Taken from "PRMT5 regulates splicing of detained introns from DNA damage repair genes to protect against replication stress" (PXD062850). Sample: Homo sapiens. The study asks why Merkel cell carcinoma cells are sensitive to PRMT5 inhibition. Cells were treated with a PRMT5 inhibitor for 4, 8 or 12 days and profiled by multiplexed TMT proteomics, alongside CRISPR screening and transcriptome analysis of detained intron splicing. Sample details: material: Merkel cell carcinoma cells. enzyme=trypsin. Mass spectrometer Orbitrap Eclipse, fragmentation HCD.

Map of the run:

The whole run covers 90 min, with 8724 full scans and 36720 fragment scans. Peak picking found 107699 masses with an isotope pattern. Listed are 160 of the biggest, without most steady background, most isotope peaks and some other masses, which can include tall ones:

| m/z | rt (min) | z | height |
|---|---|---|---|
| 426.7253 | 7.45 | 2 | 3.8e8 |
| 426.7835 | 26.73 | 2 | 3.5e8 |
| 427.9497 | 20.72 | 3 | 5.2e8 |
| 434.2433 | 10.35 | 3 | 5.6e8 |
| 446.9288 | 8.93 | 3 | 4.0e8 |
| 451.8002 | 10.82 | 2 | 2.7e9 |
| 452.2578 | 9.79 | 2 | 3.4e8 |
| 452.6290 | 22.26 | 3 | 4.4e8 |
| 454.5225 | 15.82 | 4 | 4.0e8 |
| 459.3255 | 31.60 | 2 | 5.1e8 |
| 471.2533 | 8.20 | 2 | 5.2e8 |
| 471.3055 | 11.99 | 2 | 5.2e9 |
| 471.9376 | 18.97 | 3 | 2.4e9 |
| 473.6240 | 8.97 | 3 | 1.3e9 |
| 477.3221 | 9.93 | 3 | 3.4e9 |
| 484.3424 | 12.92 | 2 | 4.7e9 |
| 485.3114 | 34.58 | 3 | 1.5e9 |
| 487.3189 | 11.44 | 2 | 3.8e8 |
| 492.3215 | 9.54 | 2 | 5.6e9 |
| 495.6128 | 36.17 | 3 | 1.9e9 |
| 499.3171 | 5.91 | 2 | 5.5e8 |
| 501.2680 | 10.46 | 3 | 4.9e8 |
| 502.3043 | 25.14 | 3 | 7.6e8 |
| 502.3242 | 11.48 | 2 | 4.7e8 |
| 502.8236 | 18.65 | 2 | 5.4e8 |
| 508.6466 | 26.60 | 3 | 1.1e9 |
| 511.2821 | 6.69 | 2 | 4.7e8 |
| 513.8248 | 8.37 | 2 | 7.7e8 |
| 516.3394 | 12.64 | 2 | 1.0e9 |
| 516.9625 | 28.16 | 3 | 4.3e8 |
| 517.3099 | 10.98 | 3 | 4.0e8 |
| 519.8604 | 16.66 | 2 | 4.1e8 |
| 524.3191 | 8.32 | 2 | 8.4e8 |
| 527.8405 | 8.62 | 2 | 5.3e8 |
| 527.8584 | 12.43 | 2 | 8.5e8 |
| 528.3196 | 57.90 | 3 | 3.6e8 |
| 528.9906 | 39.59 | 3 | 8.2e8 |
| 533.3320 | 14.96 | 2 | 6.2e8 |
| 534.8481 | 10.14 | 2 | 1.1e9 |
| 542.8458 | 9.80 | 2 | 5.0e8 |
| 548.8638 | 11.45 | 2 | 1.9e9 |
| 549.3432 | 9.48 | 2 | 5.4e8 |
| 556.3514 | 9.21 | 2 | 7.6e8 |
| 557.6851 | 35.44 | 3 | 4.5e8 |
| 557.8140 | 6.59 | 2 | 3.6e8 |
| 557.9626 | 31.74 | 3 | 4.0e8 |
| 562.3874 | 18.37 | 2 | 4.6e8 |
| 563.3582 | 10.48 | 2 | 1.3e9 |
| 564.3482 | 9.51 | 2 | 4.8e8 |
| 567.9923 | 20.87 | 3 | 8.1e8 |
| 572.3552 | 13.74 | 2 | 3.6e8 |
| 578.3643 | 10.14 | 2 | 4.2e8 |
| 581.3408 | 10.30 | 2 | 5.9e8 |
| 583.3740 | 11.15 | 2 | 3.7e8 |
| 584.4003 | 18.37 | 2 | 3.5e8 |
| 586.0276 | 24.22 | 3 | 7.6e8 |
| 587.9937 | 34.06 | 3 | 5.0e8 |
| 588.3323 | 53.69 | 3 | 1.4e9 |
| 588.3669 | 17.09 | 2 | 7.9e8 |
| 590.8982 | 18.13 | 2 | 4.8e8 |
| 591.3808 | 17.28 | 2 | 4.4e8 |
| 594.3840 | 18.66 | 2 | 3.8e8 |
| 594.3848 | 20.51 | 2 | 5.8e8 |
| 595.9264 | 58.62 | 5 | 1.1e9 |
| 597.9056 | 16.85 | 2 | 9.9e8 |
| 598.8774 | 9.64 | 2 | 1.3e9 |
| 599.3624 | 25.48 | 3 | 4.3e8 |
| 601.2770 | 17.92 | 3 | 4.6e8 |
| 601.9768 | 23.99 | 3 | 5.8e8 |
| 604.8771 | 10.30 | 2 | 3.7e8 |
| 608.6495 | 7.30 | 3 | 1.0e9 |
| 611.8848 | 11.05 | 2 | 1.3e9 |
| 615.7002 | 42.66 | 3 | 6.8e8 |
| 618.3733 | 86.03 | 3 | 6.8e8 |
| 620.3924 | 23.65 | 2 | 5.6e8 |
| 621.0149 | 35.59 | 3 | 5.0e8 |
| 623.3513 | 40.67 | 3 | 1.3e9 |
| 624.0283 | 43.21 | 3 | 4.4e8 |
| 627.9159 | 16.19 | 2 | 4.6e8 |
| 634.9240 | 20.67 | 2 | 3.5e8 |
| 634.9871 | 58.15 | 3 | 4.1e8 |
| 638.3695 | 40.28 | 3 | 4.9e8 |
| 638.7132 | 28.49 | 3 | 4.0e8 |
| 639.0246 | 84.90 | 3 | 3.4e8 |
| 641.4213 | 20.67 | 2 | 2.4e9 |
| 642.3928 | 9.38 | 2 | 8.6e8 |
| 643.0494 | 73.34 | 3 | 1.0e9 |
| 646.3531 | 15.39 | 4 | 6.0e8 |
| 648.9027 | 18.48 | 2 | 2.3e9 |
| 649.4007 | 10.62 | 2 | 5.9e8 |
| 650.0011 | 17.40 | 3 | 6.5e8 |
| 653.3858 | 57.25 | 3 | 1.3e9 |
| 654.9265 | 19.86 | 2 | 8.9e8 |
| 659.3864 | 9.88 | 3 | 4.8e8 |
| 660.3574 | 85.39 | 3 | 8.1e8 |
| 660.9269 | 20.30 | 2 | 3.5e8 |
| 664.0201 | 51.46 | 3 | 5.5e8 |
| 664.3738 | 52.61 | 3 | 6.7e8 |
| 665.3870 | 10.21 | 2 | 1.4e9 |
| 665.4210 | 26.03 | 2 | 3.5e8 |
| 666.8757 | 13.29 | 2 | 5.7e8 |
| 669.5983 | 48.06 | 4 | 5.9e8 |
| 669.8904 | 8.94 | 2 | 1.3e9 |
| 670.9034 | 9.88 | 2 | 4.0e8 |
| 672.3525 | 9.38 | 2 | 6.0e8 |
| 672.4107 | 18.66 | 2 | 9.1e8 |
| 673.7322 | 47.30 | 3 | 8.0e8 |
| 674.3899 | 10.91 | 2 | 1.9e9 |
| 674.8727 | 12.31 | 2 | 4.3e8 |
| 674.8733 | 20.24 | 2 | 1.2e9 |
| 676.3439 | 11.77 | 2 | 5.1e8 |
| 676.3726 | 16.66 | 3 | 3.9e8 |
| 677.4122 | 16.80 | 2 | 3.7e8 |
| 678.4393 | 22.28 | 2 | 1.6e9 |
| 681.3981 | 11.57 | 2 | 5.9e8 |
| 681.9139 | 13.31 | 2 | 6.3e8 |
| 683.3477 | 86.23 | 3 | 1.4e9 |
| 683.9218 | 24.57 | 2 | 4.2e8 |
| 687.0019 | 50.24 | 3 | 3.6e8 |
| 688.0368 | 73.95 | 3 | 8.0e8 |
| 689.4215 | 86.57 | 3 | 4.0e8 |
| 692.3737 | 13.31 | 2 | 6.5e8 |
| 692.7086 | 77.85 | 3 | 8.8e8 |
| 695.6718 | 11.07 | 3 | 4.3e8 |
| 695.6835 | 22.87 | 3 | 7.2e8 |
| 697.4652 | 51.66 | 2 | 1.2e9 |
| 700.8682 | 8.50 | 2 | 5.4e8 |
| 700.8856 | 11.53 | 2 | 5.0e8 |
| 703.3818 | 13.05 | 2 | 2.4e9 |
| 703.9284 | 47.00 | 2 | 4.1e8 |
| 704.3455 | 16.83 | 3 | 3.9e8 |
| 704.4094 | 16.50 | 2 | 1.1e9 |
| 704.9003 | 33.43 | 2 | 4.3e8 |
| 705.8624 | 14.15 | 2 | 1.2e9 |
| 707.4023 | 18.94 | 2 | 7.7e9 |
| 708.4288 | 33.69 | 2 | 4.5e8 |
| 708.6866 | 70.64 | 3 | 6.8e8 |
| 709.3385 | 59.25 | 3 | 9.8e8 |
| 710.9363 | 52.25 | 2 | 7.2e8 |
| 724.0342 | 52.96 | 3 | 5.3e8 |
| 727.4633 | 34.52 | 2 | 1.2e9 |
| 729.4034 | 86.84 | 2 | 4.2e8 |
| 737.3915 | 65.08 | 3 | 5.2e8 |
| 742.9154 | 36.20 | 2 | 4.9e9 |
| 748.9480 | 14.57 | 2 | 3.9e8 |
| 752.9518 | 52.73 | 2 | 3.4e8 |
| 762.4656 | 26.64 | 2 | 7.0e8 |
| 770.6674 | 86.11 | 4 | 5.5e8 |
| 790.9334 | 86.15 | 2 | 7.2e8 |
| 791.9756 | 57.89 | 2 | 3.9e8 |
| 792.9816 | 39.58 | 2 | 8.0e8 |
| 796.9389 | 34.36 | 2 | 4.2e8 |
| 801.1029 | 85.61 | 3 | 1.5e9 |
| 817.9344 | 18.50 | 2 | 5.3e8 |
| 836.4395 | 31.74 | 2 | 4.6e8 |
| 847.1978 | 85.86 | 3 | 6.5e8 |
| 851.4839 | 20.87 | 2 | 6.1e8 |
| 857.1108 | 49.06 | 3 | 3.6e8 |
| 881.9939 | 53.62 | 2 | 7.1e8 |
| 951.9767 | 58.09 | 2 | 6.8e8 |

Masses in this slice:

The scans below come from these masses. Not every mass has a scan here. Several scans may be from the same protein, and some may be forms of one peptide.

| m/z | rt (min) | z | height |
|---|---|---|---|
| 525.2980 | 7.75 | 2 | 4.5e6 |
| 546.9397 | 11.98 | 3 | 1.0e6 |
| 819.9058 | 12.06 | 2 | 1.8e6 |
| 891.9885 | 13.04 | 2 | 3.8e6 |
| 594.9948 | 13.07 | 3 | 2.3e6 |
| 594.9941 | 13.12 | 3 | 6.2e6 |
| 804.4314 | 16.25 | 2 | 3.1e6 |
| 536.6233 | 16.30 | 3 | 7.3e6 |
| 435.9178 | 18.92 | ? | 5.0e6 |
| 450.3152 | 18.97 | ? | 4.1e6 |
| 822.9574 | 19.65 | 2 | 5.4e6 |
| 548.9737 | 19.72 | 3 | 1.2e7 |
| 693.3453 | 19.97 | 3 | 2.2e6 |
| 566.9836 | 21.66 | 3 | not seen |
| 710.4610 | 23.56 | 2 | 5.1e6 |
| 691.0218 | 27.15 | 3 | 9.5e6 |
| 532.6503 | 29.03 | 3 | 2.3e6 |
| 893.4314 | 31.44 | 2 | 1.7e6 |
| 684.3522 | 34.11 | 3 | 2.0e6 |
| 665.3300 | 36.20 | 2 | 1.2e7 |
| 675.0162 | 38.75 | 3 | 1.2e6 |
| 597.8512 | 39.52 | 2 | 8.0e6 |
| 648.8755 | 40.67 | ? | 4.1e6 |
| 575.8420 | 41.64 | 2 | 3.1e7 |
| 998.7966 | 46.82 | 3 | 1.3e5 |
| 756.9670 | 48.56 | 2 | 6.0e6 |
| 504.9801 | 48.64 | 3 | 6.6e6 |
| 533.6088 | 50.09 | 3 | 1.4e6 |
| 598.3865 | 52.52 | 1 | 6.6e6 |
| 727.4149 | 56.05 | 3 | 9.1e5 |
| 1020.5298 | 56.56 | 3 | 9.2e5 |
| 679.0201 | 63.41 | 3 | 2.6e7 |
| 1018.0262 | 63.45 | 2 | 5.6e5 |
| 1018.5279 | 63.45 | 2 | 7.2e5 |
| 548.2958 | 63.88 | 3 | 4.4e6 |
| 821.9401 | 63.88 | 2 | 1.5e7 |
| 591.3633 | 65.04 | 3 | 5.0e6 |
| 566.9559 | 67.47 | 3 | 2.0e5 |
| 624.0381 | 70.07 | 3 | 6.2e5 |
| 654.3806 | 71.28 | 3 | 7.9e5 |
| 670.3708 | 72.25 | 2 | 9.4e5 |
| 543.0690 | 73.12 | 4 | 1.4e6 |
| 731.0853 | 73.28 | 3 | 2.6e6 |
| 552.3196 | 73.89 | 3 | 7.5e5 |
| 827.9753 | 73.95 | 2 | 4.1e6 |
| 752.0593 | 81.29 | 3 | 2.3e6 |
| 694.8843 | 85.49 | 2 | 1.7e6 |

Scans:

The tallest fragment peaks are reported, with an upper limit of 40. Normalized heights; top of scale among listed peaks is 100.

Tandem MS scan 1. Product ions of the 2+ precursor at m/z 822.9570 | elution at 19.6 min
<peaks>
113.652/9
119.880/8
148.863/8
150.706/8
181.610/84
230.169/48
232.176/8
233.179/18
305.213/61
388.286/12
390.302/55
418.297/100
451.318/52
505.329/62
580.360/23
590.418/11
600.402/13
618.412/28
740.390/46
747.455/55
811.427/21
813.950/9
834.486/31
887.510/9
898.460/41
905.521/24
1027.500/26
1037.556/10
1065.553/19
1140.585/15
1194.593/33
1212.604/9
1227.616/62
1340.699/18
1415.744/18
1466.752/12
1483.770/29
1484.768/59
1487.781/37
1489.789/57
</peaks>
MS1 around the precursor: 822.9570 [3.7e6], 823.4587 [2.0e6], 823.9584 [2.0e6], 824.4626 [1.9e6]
Best hit: (+304.21)-ISIESAC(+57.02)EK(+304.21) - 0.99
Peaks accounted for:
305.213: tag ion
390.302: a1
418.297: b1
451.318: y1
505.329: b2
580.360: y2
590.418: a3
600.402: b3-H2O
618.412: b3
740.390: y3
747.455: b4
811.427: y4
813.950: parent-H2O²⁺
834.486: b5
887.510: b6-H2O
898.460: y5
905.521: b6
1027.500: y6
1037.556: a7
1065.553: b7
1140.585: y7
1194.593: b8
1227.616: y8

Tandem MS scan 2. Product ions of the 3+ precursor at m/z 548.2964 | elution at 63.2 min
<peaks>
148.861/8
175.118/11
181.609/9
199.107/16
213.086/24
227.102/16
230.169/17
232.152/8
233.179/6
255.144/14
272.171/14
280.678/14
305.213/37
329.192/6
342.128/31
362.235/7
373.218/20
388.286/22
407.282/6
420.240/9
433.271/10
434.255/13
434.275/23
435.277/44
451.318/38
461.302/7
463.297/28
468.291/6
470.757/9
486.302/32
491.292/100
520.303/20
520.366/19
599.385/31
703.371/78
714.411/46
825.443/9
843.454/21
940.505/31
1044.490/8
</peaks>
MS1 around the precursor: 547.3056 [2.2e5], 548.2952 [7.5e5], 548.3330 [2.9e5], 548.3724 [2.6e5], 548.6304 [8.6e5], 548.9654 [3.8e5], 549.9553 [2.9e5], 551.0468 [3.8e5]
Best hit: (+304.21)-WPDPEDLLTPR - 0.99
Peaks accounted for:
175.118: y1
199.107: int. TP
213.086: int. PD
227.102: int. PE
255.144: y2-NH3
272.171: y2
305.213: tag ion
342.128: int. DPE
373.218: y3
463.297: a1
468.291: y4-H2O
470.757: y8²⁺
486.302: y4
491.292: b1
599.385: y5
703.371: b3
714.411: y6
825.443: y7-H2O
843.454: y7
940.505: y8
1044.490: b6

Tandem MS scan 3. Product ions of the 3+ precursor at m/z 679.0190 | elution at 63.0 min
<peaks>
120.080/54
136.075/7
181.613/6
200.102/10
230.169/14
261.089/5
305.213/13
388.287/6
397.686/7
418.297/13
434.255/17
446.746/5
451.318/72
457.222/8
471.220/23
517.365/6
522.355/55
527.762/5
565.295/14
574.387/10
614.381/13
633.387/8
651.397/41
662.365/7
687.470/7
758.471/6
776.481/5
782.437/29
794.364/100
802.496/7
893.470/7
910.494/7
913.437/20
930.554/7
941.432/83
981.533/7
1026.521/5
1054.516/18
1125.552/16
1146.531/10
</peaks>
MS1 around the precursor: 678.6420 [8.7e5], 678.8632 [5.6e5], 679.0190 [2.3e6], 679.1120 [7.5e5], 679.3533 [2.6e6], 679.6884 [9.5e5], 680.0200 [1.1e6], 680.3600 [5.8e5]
Best hit: (+304.21)-EMDNFLAQMEAK(+304.21) - 0.99
Peaks accounted for:
120.080: immonium F
200.102: int. AQ
261.089: int. ME
305.213: tag ion
434.255: b1
446.746: y5-H2O²⁺
451.318: y1
522.355: y2
565.295: b2
633.387: y3-H2O
651.397: y3
782.437: y4
794.364: b4
893.470: y5-NH3
910.494: y5
913.437: a5
941.432: b5
981.533: y6
1026.521: a6
1054.516: b6
1125.552: b7

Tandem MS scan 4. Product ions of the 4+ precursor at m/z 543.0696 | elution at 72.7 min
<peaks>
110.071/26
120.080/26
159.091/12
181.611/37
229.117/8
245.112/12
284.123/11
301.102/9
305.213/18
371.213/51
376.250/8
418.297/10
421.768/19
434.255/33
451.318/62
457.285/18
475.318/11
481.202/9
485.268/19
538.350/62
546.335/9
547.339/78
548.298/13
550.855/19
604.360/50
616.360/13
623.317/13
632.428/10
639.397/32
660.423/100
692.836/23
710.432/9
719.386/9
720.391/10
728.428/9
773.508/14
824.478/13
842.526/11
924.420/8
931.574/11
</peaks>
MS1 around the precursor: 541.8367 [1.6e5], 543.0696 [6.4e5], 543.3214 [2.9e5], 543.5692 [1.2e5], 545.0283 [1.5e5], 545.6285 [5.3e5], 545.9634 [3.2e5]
Best hit: (+304.21)-ELLLSAIDSVNATSK(+304.21) - 0.99
Peaks accounted for:
229.117: int. ID
305.213: tag ion
434.255: b1
451.318: y1
538.350: y2
547.339: b2
632.428: a3
639.397: y3
660.423: b3
710.432: y4
773.508: b4
824.478: y5
842.526: b5-H2O
931.574: b6

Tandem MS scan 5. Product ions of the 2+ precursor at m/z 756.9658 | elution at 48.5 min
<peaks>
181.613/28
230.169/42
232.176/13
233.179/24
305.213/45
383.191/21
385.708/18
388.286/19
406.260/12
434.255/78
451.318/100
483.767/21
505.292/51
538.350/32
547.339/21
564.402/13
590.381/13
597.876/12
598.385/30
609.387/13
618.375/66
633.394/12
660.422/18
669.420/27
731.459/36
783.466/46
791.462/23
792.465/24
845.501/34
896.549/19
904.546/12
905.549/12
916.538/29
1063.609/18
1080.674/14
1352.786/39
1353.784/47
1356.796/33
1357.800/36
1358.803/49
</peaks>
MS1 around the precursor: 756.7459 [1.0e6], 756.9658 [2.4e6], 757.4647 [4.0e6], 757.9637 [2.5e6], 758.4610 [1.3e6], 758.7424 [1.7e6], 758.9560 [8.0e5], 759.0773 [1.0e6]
Best hit: (+304.21)-EILMIASK(+304.21) - 0.99
Peaks accounted for:
305.213: tag ion
406.260: a1
434.255: b1
451.318: y1
538.350: y2
547.339: b2
609.387: y3
660.422: b3
791.462: b4
904.546: b5
905.549: b5 M+1

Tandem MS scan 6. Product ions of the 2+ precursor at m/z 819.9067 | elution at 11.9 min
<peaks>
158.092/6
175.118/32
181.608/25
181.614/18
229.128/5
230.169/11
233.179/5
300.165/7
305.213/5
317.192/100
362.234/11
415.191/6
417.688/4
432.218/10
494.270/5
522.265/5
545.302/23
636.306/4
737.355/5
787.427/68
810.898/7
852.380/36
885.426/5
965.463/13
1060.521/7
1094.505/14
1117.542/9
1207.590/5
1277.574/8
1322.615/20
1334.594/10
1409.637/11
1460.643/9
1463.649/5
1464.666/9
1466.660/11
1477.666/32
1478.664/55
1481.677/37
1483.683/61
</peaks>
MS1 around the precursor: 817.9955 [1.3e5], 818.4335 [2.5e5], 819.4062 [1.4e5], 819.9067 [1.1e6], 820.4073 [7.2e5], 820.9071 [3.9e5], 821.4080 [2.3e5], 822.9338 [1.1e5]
Best hit: (+304.21)-GC(+57.02)GGTDIELDAAR - 0.99
Peaks accounted for:
158.092: y1-NH3
175.118: y1
229.128: y2-NH3
300.165: y3-NH3
305.213: tag ion
317.192: y3
362.234: b1
415.191: y4-NH3
432.218: y4
494.270: a2
522.265: b2
545.302: y5
636.306: b4
737.355: b5
787.427: y7
810.898: parent-H2O²⁺
852.380: b6
885.426: y8-NH3
965.463: b7
1060.521: y10
1094.505: b8
1117.542: y11
1207.590: b9
1277.574: y12
1322.615: b10

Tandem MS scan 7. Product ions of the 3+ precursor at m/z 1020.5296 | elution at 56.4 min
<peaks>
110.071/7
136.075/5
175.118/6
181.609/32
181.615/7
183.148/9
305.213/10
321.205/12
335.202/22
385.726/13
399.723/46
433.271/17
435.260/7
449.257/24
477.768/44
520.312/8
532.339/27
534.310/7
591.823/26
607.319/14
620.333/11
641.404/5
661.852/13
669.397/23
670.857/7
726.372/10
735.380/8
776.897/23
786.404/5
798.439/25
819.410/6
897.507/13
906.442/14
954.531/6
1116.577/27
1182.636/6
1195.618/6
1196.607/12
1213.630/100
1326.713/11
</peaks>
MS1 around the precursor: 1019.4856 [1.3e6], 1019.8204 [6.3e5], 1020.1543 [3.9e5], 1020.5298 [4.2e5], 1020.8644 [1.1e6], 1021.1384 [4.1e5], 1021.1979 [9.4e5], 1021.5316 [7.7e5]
Best hit: (+304.21)-QVHEVGLDGTETYLPPLSMSQNLAR - 0.99
Peaks accounted for:
110.071: immonium H
136.075: immonium Y
175.118: y1
305.213: tag ion
335.202: b3²⁺
399.723: b4²⁺
433.271: b1
449.257: b5²⁺
477.768: b6²⁺
532.339: b2
534.310: b7²⁺
591.823: b8²⁺
607.319: y11²⁺
620.333: b9²⁺
641.404: a3
661.852: b10-H2O²⁺
669.397: b3
670.857: b10²⁺
726.372: b11-H2O²⁺
735.380: b11²⁺
776.897: b12-H2O²⁺
798.439: b4
819.410: y7
897.507: b5
906.442: y8
954.531: b6
1116.577: y10
1182.636: b8
1195.618: y11-H2O
1196.607: y11-NH3
1213.630: y11
1326.713: y12

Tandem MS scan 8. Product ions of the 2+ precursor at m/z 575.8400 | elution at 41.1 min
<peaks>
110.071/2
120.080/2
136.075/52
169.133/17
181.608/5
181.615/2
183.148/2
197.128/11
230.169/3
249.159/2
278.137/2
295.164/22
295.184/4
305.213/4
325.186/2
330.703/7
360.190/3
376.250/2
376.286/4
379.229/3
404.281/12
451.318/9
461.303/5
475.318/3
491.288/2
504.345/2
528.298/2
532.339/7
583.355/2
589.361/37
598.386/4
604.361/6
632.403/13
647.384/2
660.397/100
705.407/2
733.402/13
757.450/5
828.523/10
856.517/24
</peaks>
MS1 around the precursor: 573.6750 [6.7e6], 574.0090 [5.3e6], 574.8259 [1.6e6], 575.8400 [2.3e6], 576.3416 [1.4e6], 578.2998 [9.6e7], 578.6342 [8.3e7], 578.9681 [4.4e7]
Best hit: (+304.21)-VGAGAPVYL - 0.99
Peaks accounted for:
136.075: immonium Y
169.133: int. PV-CO
197.128: int. PV
295.164: y2
305.213: tag ion
325.186: int. GAPV
360.190: int. PVY
376.286: a1
404.281: b1
461.303: b2
491.288: y4
504.345: a3
532.339: b3
589.361: b4
632.403: a5
660.397: b5
757.450: b6
828.523: a7
856.517: b7

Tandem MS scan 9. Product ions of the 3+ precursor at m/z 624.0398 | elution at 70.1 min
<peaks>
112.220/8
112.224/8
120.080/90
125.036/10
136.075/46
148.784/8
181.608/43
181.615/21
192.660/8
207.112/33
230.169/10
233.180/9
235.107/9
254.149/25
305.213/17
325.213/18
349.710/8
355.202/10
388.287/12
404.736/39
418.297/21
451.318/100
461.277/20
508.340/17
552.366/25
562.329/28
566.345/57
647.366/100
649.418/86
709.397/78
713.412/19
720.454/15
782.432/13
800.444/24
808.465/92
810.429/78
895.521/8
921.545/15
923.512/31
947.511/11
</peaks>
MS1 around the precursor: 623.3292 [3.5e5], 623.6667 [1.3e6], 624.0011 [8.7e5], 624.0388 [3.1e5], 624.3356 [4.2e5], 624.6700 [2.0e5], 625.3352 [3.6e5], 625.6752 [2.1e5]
Best hit: (+304.21)-WAFVLASAAPTK(+304.21) - 0.99
Peaks accounted for:
120.080: immonium F
305.213: tag ion
325.213: y3²⁺
451.318: y1
552.366: y2
562.329: b2
649.418: y3
709.397: b3
720.454: y4
808.465: b4
921.545: b5
Further peaks fit a co-eluting peptide: (+304.21)-LNDYIFSFDK(+304.21) (3+, m/z 624.01): y2 566.345, b3 647.366, y3 713.412, y4 800.444, b4 810.429, b5 923.512, y5 947.511

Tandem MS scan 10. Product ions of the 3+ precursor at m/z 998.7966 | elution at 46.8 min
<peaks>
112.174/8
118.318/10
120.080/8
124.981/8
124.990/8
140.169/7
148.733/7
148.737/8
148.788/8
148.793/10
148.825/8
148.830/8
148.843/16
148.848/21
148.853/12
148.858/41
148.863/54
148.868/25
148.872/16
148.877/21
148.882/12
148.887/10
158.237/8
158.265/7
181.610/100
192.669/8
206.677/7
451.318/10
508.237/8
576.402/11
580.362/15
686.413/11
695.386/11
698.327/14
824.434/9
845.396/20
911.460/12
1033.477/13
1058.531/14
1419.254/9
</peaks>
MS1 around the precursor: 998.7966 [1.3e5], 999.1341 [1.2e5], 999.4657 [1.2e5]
Best hit: (+304.21)-DYDFTSTTTNEEDLFSEDEK(+304.21) - 0.90
Peaks accounted for:
120.080: immonium F
451.318: y1
580.362: y2
695.386: y3
698.327: b3
824.434: y4
845.396: b4
911.460: y5
1033.477: b6
1058.531: y6

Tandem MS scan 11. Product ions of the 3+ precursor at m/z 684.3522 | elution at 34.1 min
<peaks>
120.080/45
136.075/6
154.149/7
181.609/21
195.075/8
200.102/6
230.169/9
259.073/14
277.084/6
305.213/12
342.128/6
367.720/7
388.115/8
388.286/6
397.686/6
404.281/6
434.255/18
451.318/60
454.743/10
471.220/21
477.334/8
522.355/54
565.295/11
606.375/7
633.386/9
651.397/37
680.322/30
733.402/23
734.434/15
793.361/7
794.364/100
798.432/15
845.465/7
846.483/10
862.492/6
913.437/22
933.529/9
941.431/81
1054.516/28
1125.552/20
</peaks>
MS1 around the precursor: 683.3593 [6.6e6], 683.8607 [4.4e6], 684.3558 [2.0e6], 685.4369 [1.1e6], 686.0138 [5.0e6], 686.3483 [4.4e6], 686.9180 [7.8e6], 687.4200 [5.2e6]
Relative to scan 3, the neutral mass is about 16.00 Da heavier. The peaks in common include scan 3's b2, b4, b5, b6, b7, y1, y2 and y3. Shifted by that mass: scan 3's y4 to 798.432.
Best hit: (+304.21)-EMDNFLAQM(+15.99)EAK(+304.21) - 0.99
Peaks accounted for:
120.080: immonium F
200.102: int. AQ
259.073: int. M(+15.99)E-H2O
277.084: int. M(+15.99)E
305.213: tag ion
434.255: b1
451.318: y1
454.743: y5-H2O²⁺
522.355: y2
565.295: b2
633.386: y3-H2O
651.397: y3
680.322: b3
734.434: y4-CH4SO
794.364: b4
798.432: y4
862.492: y5-CH4SO
913.437: a5
933.529: y6-CH4SO
941.431: b5
1054.516: b6
1125.552: b7

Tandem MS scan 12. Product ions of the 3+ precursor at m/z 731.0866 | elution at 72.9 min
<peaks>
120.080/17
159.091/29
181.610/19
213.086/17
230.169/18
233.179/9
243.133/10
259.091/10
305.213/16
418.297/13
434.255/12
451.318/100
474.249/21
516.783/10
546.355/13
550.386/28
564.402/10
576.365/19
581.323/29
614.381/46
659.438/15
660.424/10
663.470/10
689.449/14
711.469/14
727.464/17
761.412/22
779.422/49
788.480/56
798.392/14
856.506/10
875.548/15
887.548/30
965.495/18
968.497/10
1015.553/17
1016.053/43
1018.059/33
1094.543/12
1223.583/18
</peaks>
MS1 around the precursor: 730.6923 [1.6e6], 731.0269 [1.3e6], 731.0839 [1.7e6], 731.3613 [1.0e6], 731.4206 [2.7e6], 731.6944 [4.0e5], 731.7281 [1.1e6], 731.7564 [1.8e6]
Best hit: no confident match

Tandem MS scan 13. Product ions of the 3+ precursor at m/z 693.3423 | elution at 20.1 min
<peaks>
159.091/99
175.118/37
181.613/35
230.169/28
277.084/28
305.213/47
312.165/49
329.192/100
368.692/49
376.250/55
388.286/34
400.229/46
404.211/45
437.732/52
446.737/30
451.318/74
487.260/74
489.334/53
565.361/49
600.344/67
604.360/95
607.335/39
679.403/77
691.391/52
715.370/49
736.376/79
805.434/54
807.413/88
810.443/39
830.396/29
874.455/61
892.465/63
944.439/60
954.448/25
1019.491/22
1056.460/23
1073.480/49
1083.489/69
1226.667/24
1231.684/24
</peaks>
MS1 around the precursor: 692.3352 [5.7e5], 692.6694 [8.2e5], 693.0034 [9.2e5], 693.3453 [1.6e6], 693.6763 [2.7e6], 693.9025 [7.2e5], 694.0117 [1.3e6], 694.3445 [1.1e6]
Best hit: (+304.21)-ALDSNSLENDDLSAPGR - 0.90
Peaks accounted for:
175.118: y1
305.213: tag ion
312.165: y3-NH3
329.192: y3
376.250: b1
400.229: y4
487.260: y5
489.334: b2
600.344: y6
604.360: b3
691.391: b4
715.370: y7
805.434: b5
830.396: y8
874.455: b6-H2O
892.465: b6
944.439: y9
1056.460: y10-NH3
1073.480: y10

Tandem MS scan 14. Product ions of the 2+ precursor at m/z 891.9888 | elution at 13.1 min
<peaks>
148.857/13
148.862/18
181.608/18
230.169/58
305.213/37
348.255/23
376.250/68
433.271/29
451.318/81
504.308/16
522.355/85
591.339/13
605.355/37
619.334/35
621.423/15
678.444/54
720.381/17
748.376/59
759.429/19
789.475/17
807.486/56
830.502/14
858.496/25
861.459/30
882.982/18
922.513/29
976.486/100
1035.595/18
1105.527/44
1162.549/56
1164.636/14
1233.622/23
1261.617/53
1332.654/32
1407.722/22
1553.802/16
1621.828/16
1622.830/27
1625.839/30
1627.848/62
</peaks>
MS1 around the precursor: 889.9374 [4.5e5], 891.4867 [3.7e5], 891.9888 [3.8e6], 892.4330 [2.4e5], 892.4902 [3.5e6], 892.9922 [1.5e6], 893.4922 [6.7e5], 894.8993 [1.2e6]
Best hit: (+304.21)-AGGEELDEGVAK(+304.21) - 0.99
Peaks accounted for:
305.213: tag ion
348.255: a1
376.250: b1
433.271: b2
451.318: y1
522.355: y2
591.339: a4
619.334: b4
621.423: y3
678.444: y4
720.381: a5
748.376: b5
789.475: y5-H2O
807.486: y5
861.459: b6
882.982: parent-H2O²⁺
922.513: y6
976.486: b7
1035.595: y7
1105.527: b8
1162.549: b9
1164.636: y8
1233.622: a10
1261.617: b10
1332.654: b11
1407.722: y11

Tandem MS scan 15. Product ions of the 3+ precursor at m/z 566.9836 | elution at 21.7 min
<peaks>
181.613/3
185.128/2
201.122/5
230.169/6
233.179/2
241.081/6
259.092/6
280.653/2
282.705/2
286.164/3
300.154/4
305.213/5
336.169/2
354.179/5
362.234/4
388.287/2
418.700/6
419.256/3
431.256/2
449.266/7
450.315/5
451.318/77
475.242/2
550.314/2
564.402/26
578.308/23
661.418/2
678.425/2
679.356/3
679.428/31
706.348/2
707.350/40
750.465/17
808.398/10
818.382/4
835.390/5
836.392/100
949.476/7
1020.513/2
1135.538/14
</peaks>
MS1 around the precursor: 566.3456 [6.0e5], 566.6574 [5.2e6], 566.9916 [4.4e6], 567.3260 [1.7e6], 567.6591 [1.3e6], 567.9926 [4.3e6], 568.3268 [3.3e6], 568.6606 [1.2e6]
Best hit: (+304.21)-GSEEELADIK(+304.21) - 0.99
Peaks accounted for:
185.128: int. LA
241.081: int. EE-H2O
259.092: int. EE
282.705: y2²⁺
300.154: int. LAD
305.213: tag ion
362.234: b1
431.256: b2-H2O
449.266: b2
451.318: y1
550.314: a3
564.402: y2
578.308: b3
661.418: y3-H2O
679.356: a4
679.428: y3
707.350: b4
750.465: y4
808.398: a5
818.382: b5-H2O
836.392: b5
949.476: b6
1020.513: b7
1135.538: b8

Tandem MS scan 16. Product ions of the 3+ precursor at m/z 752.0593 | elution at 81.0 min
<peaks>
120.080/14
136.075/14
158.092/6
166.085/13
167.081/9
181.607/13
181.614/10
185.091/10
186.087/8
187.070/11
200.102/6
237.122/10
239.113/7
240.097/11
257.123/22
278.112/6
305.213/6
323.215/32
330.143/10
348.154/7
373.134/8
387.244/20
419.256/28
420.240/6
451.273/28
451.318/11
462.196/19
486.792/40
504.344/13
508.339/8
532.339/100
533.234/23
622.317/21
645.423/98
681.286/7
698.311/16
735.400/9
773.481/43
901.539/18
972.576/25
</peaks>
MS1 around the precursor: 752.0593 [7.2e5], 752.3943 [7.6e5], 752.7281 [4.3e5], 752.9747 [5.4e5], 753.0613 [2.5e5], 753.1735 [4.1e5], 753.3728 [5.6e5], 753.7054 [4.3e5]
Best hit: (+304.21)-NIIQQAIDAGEVPSYNAF - 0.99
Peaks accounted for:
120.080: immonium F
136.075: immonium Y
158.092: int. NA-CO
166.085: y1
167.081: int. PS-H2O
185.091: int. PS
186.087: int. NA
187.070: int. DA
200.102: int. QA
237.122: y2
257.123: int. QQ
278.112: int. YN
305.213: tag ion
330.143: int. PSY-H2O
348.154: int. PSY
373.134: int. DAGE
419.256: b1
462.196: int. PSYN
504.344: a2
532.339: b2
533.234: int. PSYNA
645.423: b3
681.286: y6-NH3
698.311: y6
773.481: b4
901.539: b5
972.576: b6

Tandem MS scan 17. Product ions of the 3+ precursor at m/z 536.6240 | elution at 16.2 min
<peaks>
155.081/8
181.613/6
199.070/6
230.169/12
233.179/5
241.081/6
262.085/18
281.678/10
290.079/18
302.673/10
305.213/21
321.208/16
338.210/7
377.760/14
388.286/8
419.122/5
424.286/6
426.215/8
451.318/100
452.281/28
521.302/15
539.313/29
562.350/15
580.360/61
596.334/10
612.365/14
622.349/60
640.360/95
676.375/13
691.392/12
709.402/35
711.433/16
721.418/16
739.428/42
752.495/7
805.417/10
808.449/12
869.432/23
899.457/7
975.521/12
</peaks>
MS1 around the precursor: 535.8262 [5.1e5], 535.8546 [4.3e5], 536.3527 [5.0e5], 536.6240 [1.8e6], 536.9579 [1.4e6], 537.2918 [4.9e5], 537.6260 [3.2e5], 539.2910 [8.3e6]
Best hit: (+304.21)-FSTVC(+57.02)EEK(+304.21) - 0.99
Peaks accounted for:
262.085: int. C(+57.02)E-CO
281.678: y2-H2O²⁺
290.079: int. C(+57.02)E
305.213: tag ion
419.122: int. C(+57.02)EE
424.286: a1
426.215: y4-H2O²⁺
451.318: y1
452.281: b1
521.302: b2-H2O
539.313: b2
562.350: y2-H2O
580.360: y2
612.365: a3
622.349: b3-H2O
640.360: b3
691.392: y3-H2O
709.402: y3
711.433: a4
721.418: b4-H2O
739.428: b4
869.432: y4
899.457: b5

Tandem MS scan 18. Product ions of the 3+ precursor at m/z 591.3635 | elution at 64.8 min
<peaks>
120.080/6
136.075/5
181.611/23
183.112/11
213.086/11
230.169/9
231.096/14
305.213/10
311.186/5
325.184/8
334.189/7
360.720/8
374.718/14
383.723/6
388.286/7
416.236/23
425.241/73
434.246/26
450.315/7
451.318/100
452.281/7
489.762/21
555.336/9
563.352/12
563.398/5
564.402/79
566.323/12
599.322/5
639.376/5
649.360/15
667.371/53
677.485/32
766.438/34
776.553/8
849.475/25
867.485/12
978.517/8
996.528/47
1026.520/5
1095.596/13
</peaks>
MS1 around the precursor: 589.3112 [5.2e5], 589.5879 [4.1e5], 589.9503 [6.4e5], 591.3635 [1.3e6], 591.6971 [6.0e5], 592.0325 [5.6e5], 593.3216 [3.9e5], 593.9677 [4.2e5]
Best hit: (+304.21)-FGGTVTEVLLK(+304.21) - 0.99
Peaks accounted for:
120.080: immonium F
213.086: int. TE-H2O
231.096: int. TE
305.213: tag ion
451.318: y1
452.281: b1
564.402: y2
566.323: b3
639.376: a4
649.360: b4-H2O
667.371: b4
677.485: y3
766.438: b5
776.553: y4
849.475: b6-H2O
867.485: b6
978.517: b7-H2O
996.528: b7
1095.596: b8

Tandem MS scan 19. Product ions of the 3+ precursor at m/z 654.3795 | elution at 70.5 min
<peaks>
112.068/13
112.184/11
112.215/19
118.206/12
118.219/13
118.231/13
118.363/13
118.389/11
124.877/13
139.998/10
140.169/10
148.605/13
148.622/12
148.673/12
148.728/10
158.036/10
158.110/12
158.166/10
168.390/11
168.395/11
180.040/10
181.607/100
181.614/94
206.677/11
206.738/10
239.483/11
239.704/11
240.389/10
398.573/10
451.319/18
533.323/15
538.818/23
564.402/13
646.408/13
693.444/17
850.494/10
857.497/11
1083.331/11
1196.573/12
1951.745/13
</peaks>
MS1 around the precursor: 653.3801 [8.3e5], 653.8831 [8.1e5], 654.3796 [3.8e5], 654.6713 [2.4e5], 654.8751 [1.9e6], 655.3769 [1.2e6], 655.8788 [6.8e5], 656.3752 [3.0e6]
Best hit: no peptide assigned

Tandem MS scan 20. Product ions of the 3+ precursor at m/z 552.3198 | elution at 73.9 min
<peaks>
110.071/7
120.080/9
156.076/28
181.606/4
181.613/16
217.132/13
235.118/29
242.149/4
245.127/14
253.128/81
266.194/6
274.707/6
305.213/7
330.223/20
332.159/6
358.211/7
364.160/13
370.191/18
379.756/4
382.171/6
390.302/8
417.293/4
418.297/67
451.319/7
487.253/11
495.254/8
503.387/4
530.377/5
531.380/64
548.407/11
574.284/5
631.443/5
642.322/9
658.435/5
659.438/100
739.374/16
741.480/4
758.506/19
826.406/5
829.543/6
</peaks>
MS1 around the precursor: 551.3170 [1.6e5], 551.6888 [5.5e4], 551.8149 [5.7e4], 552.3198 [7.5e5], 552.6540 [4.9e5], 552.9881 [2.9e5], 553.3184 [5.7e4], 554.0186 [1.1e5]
Best hit: (+304.21)-LLQVASPFLEPH - 0.99
Peaks accounted for:
110.071: immonium H
120.080: immonium F
156.076: y1
217.132: int. PF-CO
235.118: y2-H2O
242.149: int. LQ
245.127: int. PF
253.128: y2
305.213: tag ion
332.159: int. SPF
358.211: int. PFL
364.160: y3-H2O
370.191: y6²⁺
382.171: y3
390.302: a1
418.297: b1
487.253: int. PFLE
495.254: y4
503.387: a2
531.380: b2
631.443: a3
642.322: y5
659.438: b3
739.374: y6
741.480: b4-NH3
758.506: b4
826.406: y7
829.543: b5

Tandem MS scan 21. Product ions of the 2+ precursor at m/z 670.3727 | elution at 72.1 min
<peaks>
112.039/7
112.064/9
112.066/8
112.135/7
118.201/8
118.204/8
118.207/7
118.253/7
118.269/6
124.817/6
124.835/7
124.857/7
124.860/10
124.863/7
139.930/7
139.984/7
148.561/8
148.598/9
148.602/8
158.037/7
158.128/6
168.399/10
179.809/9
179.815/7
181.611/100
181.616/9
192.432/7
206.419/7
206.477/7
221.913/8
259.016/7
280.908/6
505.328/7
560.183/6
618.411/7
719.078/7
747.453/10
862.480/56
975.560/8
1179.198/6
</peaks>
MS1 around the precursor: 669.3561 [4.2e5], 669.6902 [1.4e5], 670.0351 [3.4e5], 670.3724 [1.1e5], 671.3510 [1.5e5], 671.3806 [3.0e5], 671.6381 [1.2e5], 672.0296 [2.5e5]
Best hit: (+304.21)-ISLEDIQAF - 0.98
Peaks accounted for:
505.328: b2
618.411: b3
747.453: b4
862.480: b5
975.560: b6

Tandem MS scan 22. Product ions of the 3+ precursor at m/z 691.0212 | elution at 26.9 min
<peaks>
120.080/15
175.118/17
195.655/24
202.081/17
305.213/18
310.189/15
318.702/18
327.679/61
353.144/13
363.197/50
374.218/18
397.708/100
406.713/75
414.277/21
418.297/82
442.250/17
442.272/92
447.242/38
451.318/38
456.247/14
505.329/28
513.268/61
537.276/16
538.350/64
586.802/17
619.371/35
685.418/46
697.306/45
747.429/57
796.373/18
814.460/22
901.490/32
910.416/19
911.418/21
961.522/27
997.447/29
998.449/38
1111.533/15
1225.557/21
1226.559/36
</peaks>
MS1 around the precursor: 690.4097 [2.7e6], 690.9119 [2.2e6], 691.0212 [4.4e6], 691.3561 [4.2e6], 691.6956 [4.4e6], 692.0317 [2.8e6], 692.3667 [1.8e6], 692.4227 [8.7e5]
Best hit: (+304.21)-ISNQVDLSNVC(+57.02)AQYR - 0.99
Peaks accounted for:
175.118: y1
305.213: tag ion
418.297: b1
505.329: b2
537.276: y4
619.371: b3
697.306: y5
747.429: b4
796.373: y6
910.416: y7
911.418: y7 M+1
961.522: b6
997.447: y8
1225.557: y10

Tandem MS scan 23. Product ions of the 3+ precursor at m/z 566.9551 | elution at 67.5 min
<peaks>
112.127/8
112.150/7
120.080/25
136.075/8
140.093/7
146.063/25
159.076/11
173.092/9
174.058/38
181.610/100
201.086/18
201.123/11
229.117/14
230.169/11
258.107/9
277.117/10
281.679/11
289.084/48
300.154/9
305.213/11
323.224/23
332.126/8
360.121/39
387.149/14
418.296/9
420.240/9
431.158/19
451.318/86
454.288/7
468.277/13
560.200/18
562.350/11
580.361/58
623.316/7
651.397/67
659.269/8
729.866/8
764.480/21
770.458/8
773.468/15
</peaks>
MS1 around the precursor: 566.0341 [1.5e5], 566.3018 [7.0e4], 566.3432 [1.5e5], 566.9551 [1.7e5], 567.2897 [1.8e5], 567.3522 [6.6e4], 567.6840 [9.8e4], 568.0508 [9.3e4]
Best hit: (+42.01)-MDAAEVEFLAEK(+304.21) - 0.99
Peaks accounted for:
120.080: immonium F
146.063: a1
173.092: int. AE-CO
174.058: b1
201.086: int. AE
201.123: int. EV-CO
229.117: int. EV
258.107: int. DAA
277.117: int. EF
281.679: y2-H2O²⁺
289.084: b2
300.154: int. AEV
305.213: tag ion
332.126: a3
360.121: b3
387.149: int. DAAE
431.158: b4
451.318: y1
560.200: b5
562.350: y2-H2O
580.361: y2
651.397: y3
659.269: b6
764.480: y4

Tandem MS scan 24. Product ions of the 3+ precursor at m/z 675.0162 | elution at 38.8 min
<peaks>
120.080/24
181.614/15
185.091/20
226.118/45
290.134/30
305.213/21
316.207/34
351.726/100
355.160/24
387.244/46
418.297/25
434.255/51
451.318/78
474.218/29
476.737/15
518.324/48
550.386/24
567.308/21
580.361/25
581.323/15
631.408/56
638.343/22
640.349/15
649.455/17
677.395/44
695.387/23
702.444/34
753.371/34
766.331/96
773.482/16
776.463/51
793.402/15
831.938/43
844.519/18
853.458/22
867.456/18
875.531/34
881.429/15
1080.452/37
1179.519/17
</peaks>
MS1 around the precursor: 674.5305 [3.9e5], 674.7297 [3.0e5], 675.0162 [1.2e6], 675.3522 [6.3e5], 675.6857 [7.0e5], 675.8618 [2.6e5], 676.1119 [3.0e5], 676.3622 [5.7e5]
Best hit: (+304.21)-AAALAAAVAQDPAASGAPSS with a sodium ion in place of a proton (+21.982 Da); the site is not settled - 0.40
Peaks accounted for:
290.134: y3
305.213: tag ion
518.324: b3
631.408: b4
702.444: b5
773.482: b6
844.519: b7
1080.452: y12
1179.519: y13

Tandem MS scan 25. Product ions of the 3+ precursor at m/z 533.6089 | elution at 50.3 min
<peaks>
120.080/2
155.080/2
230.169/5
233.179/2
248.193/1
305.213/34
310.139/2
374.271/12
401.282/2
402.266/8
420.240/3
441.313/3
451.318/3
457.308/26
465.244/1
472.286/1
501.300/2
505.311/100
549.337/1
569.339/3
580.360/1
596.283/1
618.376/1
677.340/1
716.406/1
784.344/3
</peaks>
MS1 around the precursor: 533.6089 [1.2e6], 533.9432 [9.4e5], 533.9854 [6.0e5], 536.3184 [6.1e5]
Best hit: (+304.21)-C(+57.02)MMGVFPPISR - 0.90
Peaks accounted for:
120.080: immonium F
305.213: tag ion
465.244: b1
472.286: y4
569.339: y5
596.283: b2
716.406: y6
784.344: b4

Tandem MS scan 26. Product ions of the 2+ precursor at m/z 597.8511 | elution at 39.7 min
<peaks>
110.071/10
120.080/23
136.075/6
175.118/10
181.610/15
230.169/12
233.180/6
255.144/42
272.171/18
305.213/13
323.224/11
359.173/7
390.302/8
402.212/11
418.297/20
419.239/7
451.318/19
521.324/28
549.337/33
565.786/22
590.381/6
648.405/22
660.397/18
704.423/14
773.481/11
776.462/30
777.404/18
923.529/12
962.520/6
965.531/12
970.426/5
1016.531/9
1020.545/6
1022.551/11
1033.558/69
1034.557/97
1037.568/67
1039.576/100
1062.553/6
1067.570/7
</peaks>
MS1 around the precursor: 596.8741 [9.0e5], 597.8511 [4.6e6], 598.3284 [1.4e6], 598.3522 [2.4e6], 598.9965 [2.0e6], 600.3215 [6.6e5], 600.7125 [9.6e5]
Best hit: (+304.21)-IMVQFPR - 0.99
Peaks accounted for:
120.080: immonium F
175.118: y1
255.144: y2-NH3
272.171: y2
305.213: tag ion
359.173: int. MVQ
390.302: a1
402.212: y3-NH3
418.297: b1
419.239: y3
549.337: b2
648.405: b3
776.462: b4
777.404: y6
923.529: b5

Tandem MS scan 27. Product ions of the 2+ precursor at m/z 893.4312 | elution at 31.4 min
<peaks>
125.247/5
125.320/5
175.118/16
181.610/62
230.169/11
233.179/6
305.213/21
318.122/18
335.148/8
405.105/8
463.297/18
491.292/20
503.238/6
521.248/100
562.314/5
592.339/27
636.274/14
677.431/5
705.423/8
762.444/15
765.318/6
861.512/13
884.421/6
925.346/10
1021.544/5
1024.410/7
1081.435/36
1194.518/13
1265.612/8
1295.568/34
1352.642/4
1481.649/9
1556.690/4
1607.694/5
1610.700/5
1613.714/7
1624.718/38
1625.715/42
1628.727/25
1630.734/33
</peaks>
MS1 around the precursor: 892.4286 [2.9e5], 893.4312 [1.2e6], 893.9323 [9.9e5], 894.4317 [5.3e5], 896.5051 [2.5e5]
Best hit: (+304.21)-WTIGVC(+57.02)EDSVC(+57.02)R - 0.99
Peaks accounted for:
175.118: y1
305.213: tag ion
318.122: y2-NH3
335.148: y2
405.105: int. C(+57.02)ED
463.297: a1
491.292: b1
503.238: y4-H2O
521.248: y4
592.339: b2
636.274: y5
677.431: a3
705.423: b3
762.444: b4
765.318: y6
861.512: b5
884.421: parent-H2O²⁺
925.346: y7
1021.544: b6
1024.410: y8
1081.435: y9
1194.518: y10
1265.612: b8
1295.568: y11
1352.642: b9

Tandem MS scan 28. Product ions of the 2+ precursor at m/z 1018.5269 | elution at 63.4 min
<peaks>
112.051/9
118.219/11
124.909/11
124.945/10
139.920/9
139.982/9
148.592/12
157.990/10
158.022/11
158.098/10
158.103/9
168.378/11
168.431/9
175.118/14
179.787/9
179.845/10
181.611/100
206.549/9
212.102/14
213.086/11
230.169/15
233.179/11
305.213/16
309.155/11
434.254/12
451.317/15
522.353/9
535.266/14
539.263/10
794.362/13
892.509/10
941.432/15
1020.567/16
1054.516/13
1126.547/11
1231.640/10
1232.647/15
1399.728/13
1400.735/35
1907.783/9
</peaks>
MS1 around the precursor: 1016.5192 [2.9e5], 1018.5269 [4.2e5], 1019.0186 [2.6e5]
Best hit: (+304.21)-EMDNFLAQMEAK(+304.21) picked at isotope +1 - 0.90
Peaks accounted for:
305.213: tag ion
434.254: b1
451.317: y1
522.353: y2
794.362: b4
941.432: b5
1054.516: b6

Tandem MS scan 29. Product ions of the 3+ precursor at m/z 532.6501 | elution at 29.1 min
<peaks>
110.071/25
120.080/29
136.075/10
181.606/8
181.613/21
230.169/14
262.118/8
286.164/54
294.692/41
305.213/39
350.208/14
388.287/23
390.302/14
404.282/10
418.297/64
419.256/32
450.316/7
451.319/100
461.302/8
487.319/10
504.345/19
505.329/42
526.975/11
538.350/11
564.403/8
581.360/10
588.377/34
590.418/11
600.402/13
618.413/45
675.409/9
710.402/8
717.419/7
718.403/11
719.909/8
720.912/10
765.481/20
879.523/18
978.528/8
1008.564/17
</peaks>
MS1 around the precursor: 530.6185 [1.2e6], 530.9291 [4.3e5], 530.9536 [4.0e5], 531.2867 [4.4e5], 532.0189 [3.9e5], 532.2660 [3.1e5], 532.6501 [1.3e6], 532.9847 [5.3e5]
Best hit: (+304.21)-ISIFNEHK(+304.21) - 0.99
Peaks accounted for:
110.071: immonium H
120.080: immonium F
262.118: int. FN
294.692: y2²⁺
305.213: tag ion
350.208: y3-H2O²⁺
390.302: a1
418.297: b1
451.319: y1
487.319: b2-H2O
505.329: b2
526.975: parent-NH3³⁺
588.377: y2
590.418: a3
600.402: b3-H2O
618.413: b3
717.419: y3
765.481: b4
879.523: b5
978.528: y5
1008.564: b6

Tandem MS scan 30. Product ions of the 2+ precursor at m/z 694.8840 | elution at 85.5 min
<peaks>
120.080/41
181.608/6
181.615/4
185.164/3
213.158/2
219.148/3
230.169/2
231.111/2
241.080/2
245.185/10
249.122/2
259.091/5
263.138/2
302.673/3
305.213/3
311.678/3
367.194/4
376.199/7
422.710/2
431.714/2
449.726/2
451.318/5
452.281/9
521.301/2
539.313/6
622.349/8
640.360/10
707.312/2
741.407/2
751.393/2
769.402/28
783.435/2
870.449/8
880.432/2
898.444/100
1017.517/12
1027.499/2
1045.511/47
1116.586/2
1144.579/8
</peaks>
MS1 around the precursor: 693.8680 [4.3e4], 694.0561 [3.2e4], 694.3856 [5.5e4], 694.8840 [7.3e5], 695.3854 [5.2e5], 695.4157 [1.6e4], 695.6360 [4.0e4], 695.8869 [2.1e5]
Best hit: (+304.21)-FSTEEFVLL - 0.99
Peaks accounted for:
120.080: immonium F
185.164: int. VL-CO
213.158: int. VL
241.080: int. EE-H2O
245.185: y2
259.091: int. EE
305.213: tag ion
452.281: b1
521.301: b2-H2O
539.313: b2
622.349: b3-H2O
640.360: b3
741.407: a4
751.393: b4-H2O
769.402: b4
870.449: a5
880.432: b5-H2O
898.444: b5
1017.517: a6
1027.499: b6-H2O
1045.511: b6
1116.586: a7
1144.579: b7

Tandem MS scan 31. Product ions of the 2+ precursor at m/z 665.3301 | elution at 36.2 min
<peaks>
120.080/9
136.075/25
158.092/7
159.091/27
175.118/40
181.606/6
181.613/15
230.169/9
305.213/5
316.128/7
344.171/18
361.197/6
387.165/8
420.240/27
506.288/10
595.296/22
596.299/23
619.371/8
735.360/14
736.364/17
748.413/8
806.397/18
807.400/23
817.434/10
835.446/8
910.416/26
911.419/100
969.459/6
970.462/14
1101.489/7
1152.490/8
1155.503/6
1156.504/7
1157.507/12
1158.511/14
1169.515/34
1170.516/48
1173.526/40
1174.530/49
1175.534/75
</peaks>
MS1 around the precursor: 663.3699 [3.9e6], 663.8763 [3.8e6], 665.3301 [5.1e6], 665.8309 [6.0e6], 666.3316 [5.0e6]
Best hit: (+304.21)-DWEAYWR - 0.99
Peaks accounted for:
136.075: immonium Y
158.092: y1-NH3
159.091: immonium W
175.118: y1
305.213: tag ion
344.171: y2-NH3
361.197: y2
387.165: int. WEA
420.240: b1
595.296: y4
735.360: b3
806.397: b4
910.416: y6
969.459: b5

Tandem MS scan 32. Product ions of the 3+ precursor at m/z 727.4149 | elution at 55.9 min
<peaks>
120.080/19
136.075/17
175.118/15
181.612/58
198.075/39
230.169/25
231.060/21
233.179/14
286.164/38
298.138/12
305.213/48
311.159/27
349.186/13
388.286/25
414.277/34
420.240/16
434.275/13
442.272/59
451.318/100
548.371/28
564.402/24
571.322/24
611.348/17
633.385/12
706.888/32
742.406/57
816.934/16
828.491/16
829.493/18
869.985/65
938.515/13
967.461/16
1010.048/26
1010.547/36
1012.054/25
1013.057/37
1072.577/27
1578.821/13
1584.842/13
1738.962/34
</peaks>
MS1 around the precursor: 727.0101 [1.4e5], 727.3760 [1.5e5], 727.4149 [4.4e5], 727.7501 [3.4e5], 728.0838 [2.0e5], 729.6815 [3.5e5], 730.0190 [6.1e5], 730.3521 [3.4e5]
Best hit: no confident match

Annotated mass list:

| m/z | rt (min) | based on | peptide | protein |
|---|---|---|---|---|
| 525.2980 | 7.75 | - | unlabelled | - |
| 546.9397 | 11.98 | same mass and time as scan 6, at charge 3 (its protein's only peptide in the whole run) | (+304.21)-GC(+57.02)GGTDIELDAAR | BRF1 (rests on one peptide) |
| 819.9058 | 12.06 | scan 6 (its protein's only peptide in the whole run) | (+304.21)-GC(+57.02)GGTDIELDAAR | BRF1 (rests on one peptide) |
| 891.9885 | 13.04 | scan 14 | (+304.21)-AGGEELDEGVAK(+304.21) | LRRFIP1 |
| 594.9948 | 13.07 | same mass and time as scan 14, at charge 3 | (+304.21)-AGGEELDEGVAK(+304.21) | LRRFIP1 |
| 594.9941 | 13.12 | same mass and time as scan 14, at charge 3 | (+304.21)-AGGEELDEGVAK(+304.21) | LRRFIP1 |
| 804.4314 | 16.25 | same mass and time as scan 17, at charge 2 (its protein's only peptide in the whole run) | (+304.21)-FSTVC(+57.02)EEK(+304.21) | WASHC3 (rests on one peptide) |
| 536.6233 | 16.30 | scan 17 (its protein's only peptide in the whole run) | (+304.21)-FSTVC(+57.02)EEK(+304.21) | WASHC3 (rests on one peptide) |
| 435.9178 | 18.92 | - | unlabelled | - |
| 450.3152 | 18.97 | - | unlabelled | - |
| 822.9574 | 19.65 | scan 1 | (+304.21)-ISIESAC(+57.02)EK(+304.21) | MED17 |
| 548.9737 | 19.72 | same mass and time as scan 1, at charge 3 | (+304.21)-ISIESAC(+57.02)EK(+304.21) | MED17 |
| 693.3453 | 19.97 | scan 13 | (+304.21)-ALDSNSLENDDLSAPGR | LRRFIP1 |
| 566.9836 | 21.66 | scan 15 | (+304.21)-GSEEELADIK(+304.21) | DNAJC9 |
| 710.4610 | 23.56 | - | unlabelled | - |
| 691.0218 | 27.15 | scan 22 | (+304.21)-ISNQVDLSNVC(+57.02)AQYR | NUP155 |
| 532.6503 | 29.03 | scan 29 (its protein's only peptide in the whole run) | (+304.21)-ISIFNEHK(+304.21) | CHAF1B (rests on one peptide) |
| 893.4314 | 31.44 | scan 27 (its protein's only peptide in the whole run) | (+304.21)-WTIGVC(+57.02)EDSVC(+57.02)R | TRIM27 (rests on one peptide) |
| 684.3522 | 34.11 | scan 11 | (+304.21)-EMDNFLAQM(+15.99)EAK(+304.21) | DNAJC9 |
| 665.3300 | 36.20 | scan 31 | (+304.21)-DWEAYWR | DNAJC9 |
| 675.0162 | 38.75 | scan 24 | (+304.21)-AAALAAAVAQDPAASGAPSS, carrying a sodium ion in place of a proton (+21.982 Da) at an undetermined site (only a guess) | GADD45GIP1, if the peptide is right |
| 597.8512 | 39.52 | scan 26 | (+304.21)-IMVQFPR | MED17 |
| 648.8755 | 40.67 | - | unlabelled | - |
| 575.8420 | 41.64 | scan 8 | (+304.21)-VGAGAPVYL | H2AX (or a close relative) |
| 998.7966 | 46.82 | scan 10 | (+304.21)-DYDFTSTTTNEEDLFSEDEK(+304.21) | ATG4C |
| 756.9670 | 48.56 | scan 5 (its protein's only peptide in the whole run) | (+304.21)-EILMIASK(+304.21) | SPTY2D1 (rests on one peptide) |
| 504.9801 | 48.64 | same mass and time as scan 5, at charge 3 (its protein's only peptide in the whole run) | (+304.21)-EILMIASK(+304.21) | SPTY2D1 (rests on one peptide) |
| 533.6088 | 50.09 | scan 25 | (+304.21)-C(+57.02)MMGVFPPISR | NUP155 |
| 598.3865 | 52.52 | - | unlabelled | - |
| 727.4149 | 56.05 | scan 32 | unlabelled | - |
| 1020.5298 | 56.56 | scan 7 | (+304.21)-QVHEVGLDGTETYLPPLSMSQNLAR | MED17 |
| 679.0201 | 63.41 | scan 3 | (+304.21)-EMDNFLAQMEAK(+304.21) | DNAJC9 |
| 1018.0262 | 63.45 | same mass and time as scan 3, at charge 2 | (+304.21)-EMDNFLAQMEAK(+304.21) | DNAJC9 |
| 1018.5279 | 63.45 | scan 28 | (+304.21)-EMDNFLAQMEAK(+304.21) picked at isotope +1 | DNAJC9 |
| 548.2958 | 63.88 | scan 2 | (+304.21)-WPDPEDLLTPR | GADD45GIP1 |
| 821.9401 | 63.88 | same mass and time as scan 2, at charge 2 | (+304.21)-WPDPEDLLTPR | GADD45GIP1 |
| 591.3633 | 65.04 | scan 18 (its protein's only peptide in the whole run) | (+304.21)-FGGTVTEVLLK(+304.21) | RRN3P2 (or a close relative) (rests on one peptide) |
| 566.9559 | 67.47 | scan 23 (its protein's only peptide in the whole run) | (+42.01)-MDAAEVEFLAEK(+304.21) | GINS2 (rests on one peptide) |
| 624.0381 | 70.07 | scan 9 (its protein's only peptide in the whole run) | (+304.21)-WAFVLASAAPTK(+304.21) | TECPR2 (rests on one peptide) |
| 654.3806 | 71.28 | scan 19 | unlabelled | - |
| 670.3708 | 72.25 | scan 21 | (+304.21)-ISLEDIQAF | DNAJC9 |
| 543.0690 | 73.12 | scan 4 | (+304.21)-ELLLSAIDSVNATSK(+304.21) | NOP2 |
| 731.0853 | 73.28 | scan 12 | unlabelled | - |
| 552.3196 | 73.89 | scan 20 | (+304.21)-LLQVASPFLEPH | NUP155 |
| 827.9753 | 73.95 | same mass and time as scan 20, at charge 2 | (+304.21)-LLQVASPFLEPH | NUP155 |
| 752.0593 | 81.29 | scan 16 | (+304.21)-NIIQQAIDAGEVPSYNAF | DNAJC9 |
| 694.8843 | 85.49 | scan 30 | (+304.21)-FSTEEFVLL | ATG4C |

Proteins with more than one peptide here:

- Scans 1, 7 and 26: 3 peptides of Mediator of RNA polymerase II transcription subunit 17 (MED17, Q9NVC6). These scans cover residues 9-42 and 592-598 of its 651 residues.
- Scans 3, 11, 15, 16, 21, 28 and 31: 5 peptides of DnaJ homolog subfamily C member 9 (DNAJC9, Q8WXX5). These scans cover residues 96-102, 108-116, 122-131, 161-178 and 230-241 of its 260 residues.
- Scans 10 and 30: 2 peptides of Cysteine protease ATG4C (ATG4C, Q96DT6). These scans cover residues 425-444 and 450-458 of its 458 residues.
- Scans 13 and 14: 2 peptides of Leucine-rich repeat flightless-interacting protein 1 (LRRFIP1, Q32MZ4). These scans cover residues 691-702 and 763-779 of its 808 residues.
- Scans 20, 22 and 25: 3 peptides of Nuclear pore complex protein Nup155 (NUP155, O75694). These scans cover residues 104-114, 907-921 and 1052-1063 of its 1391 residues.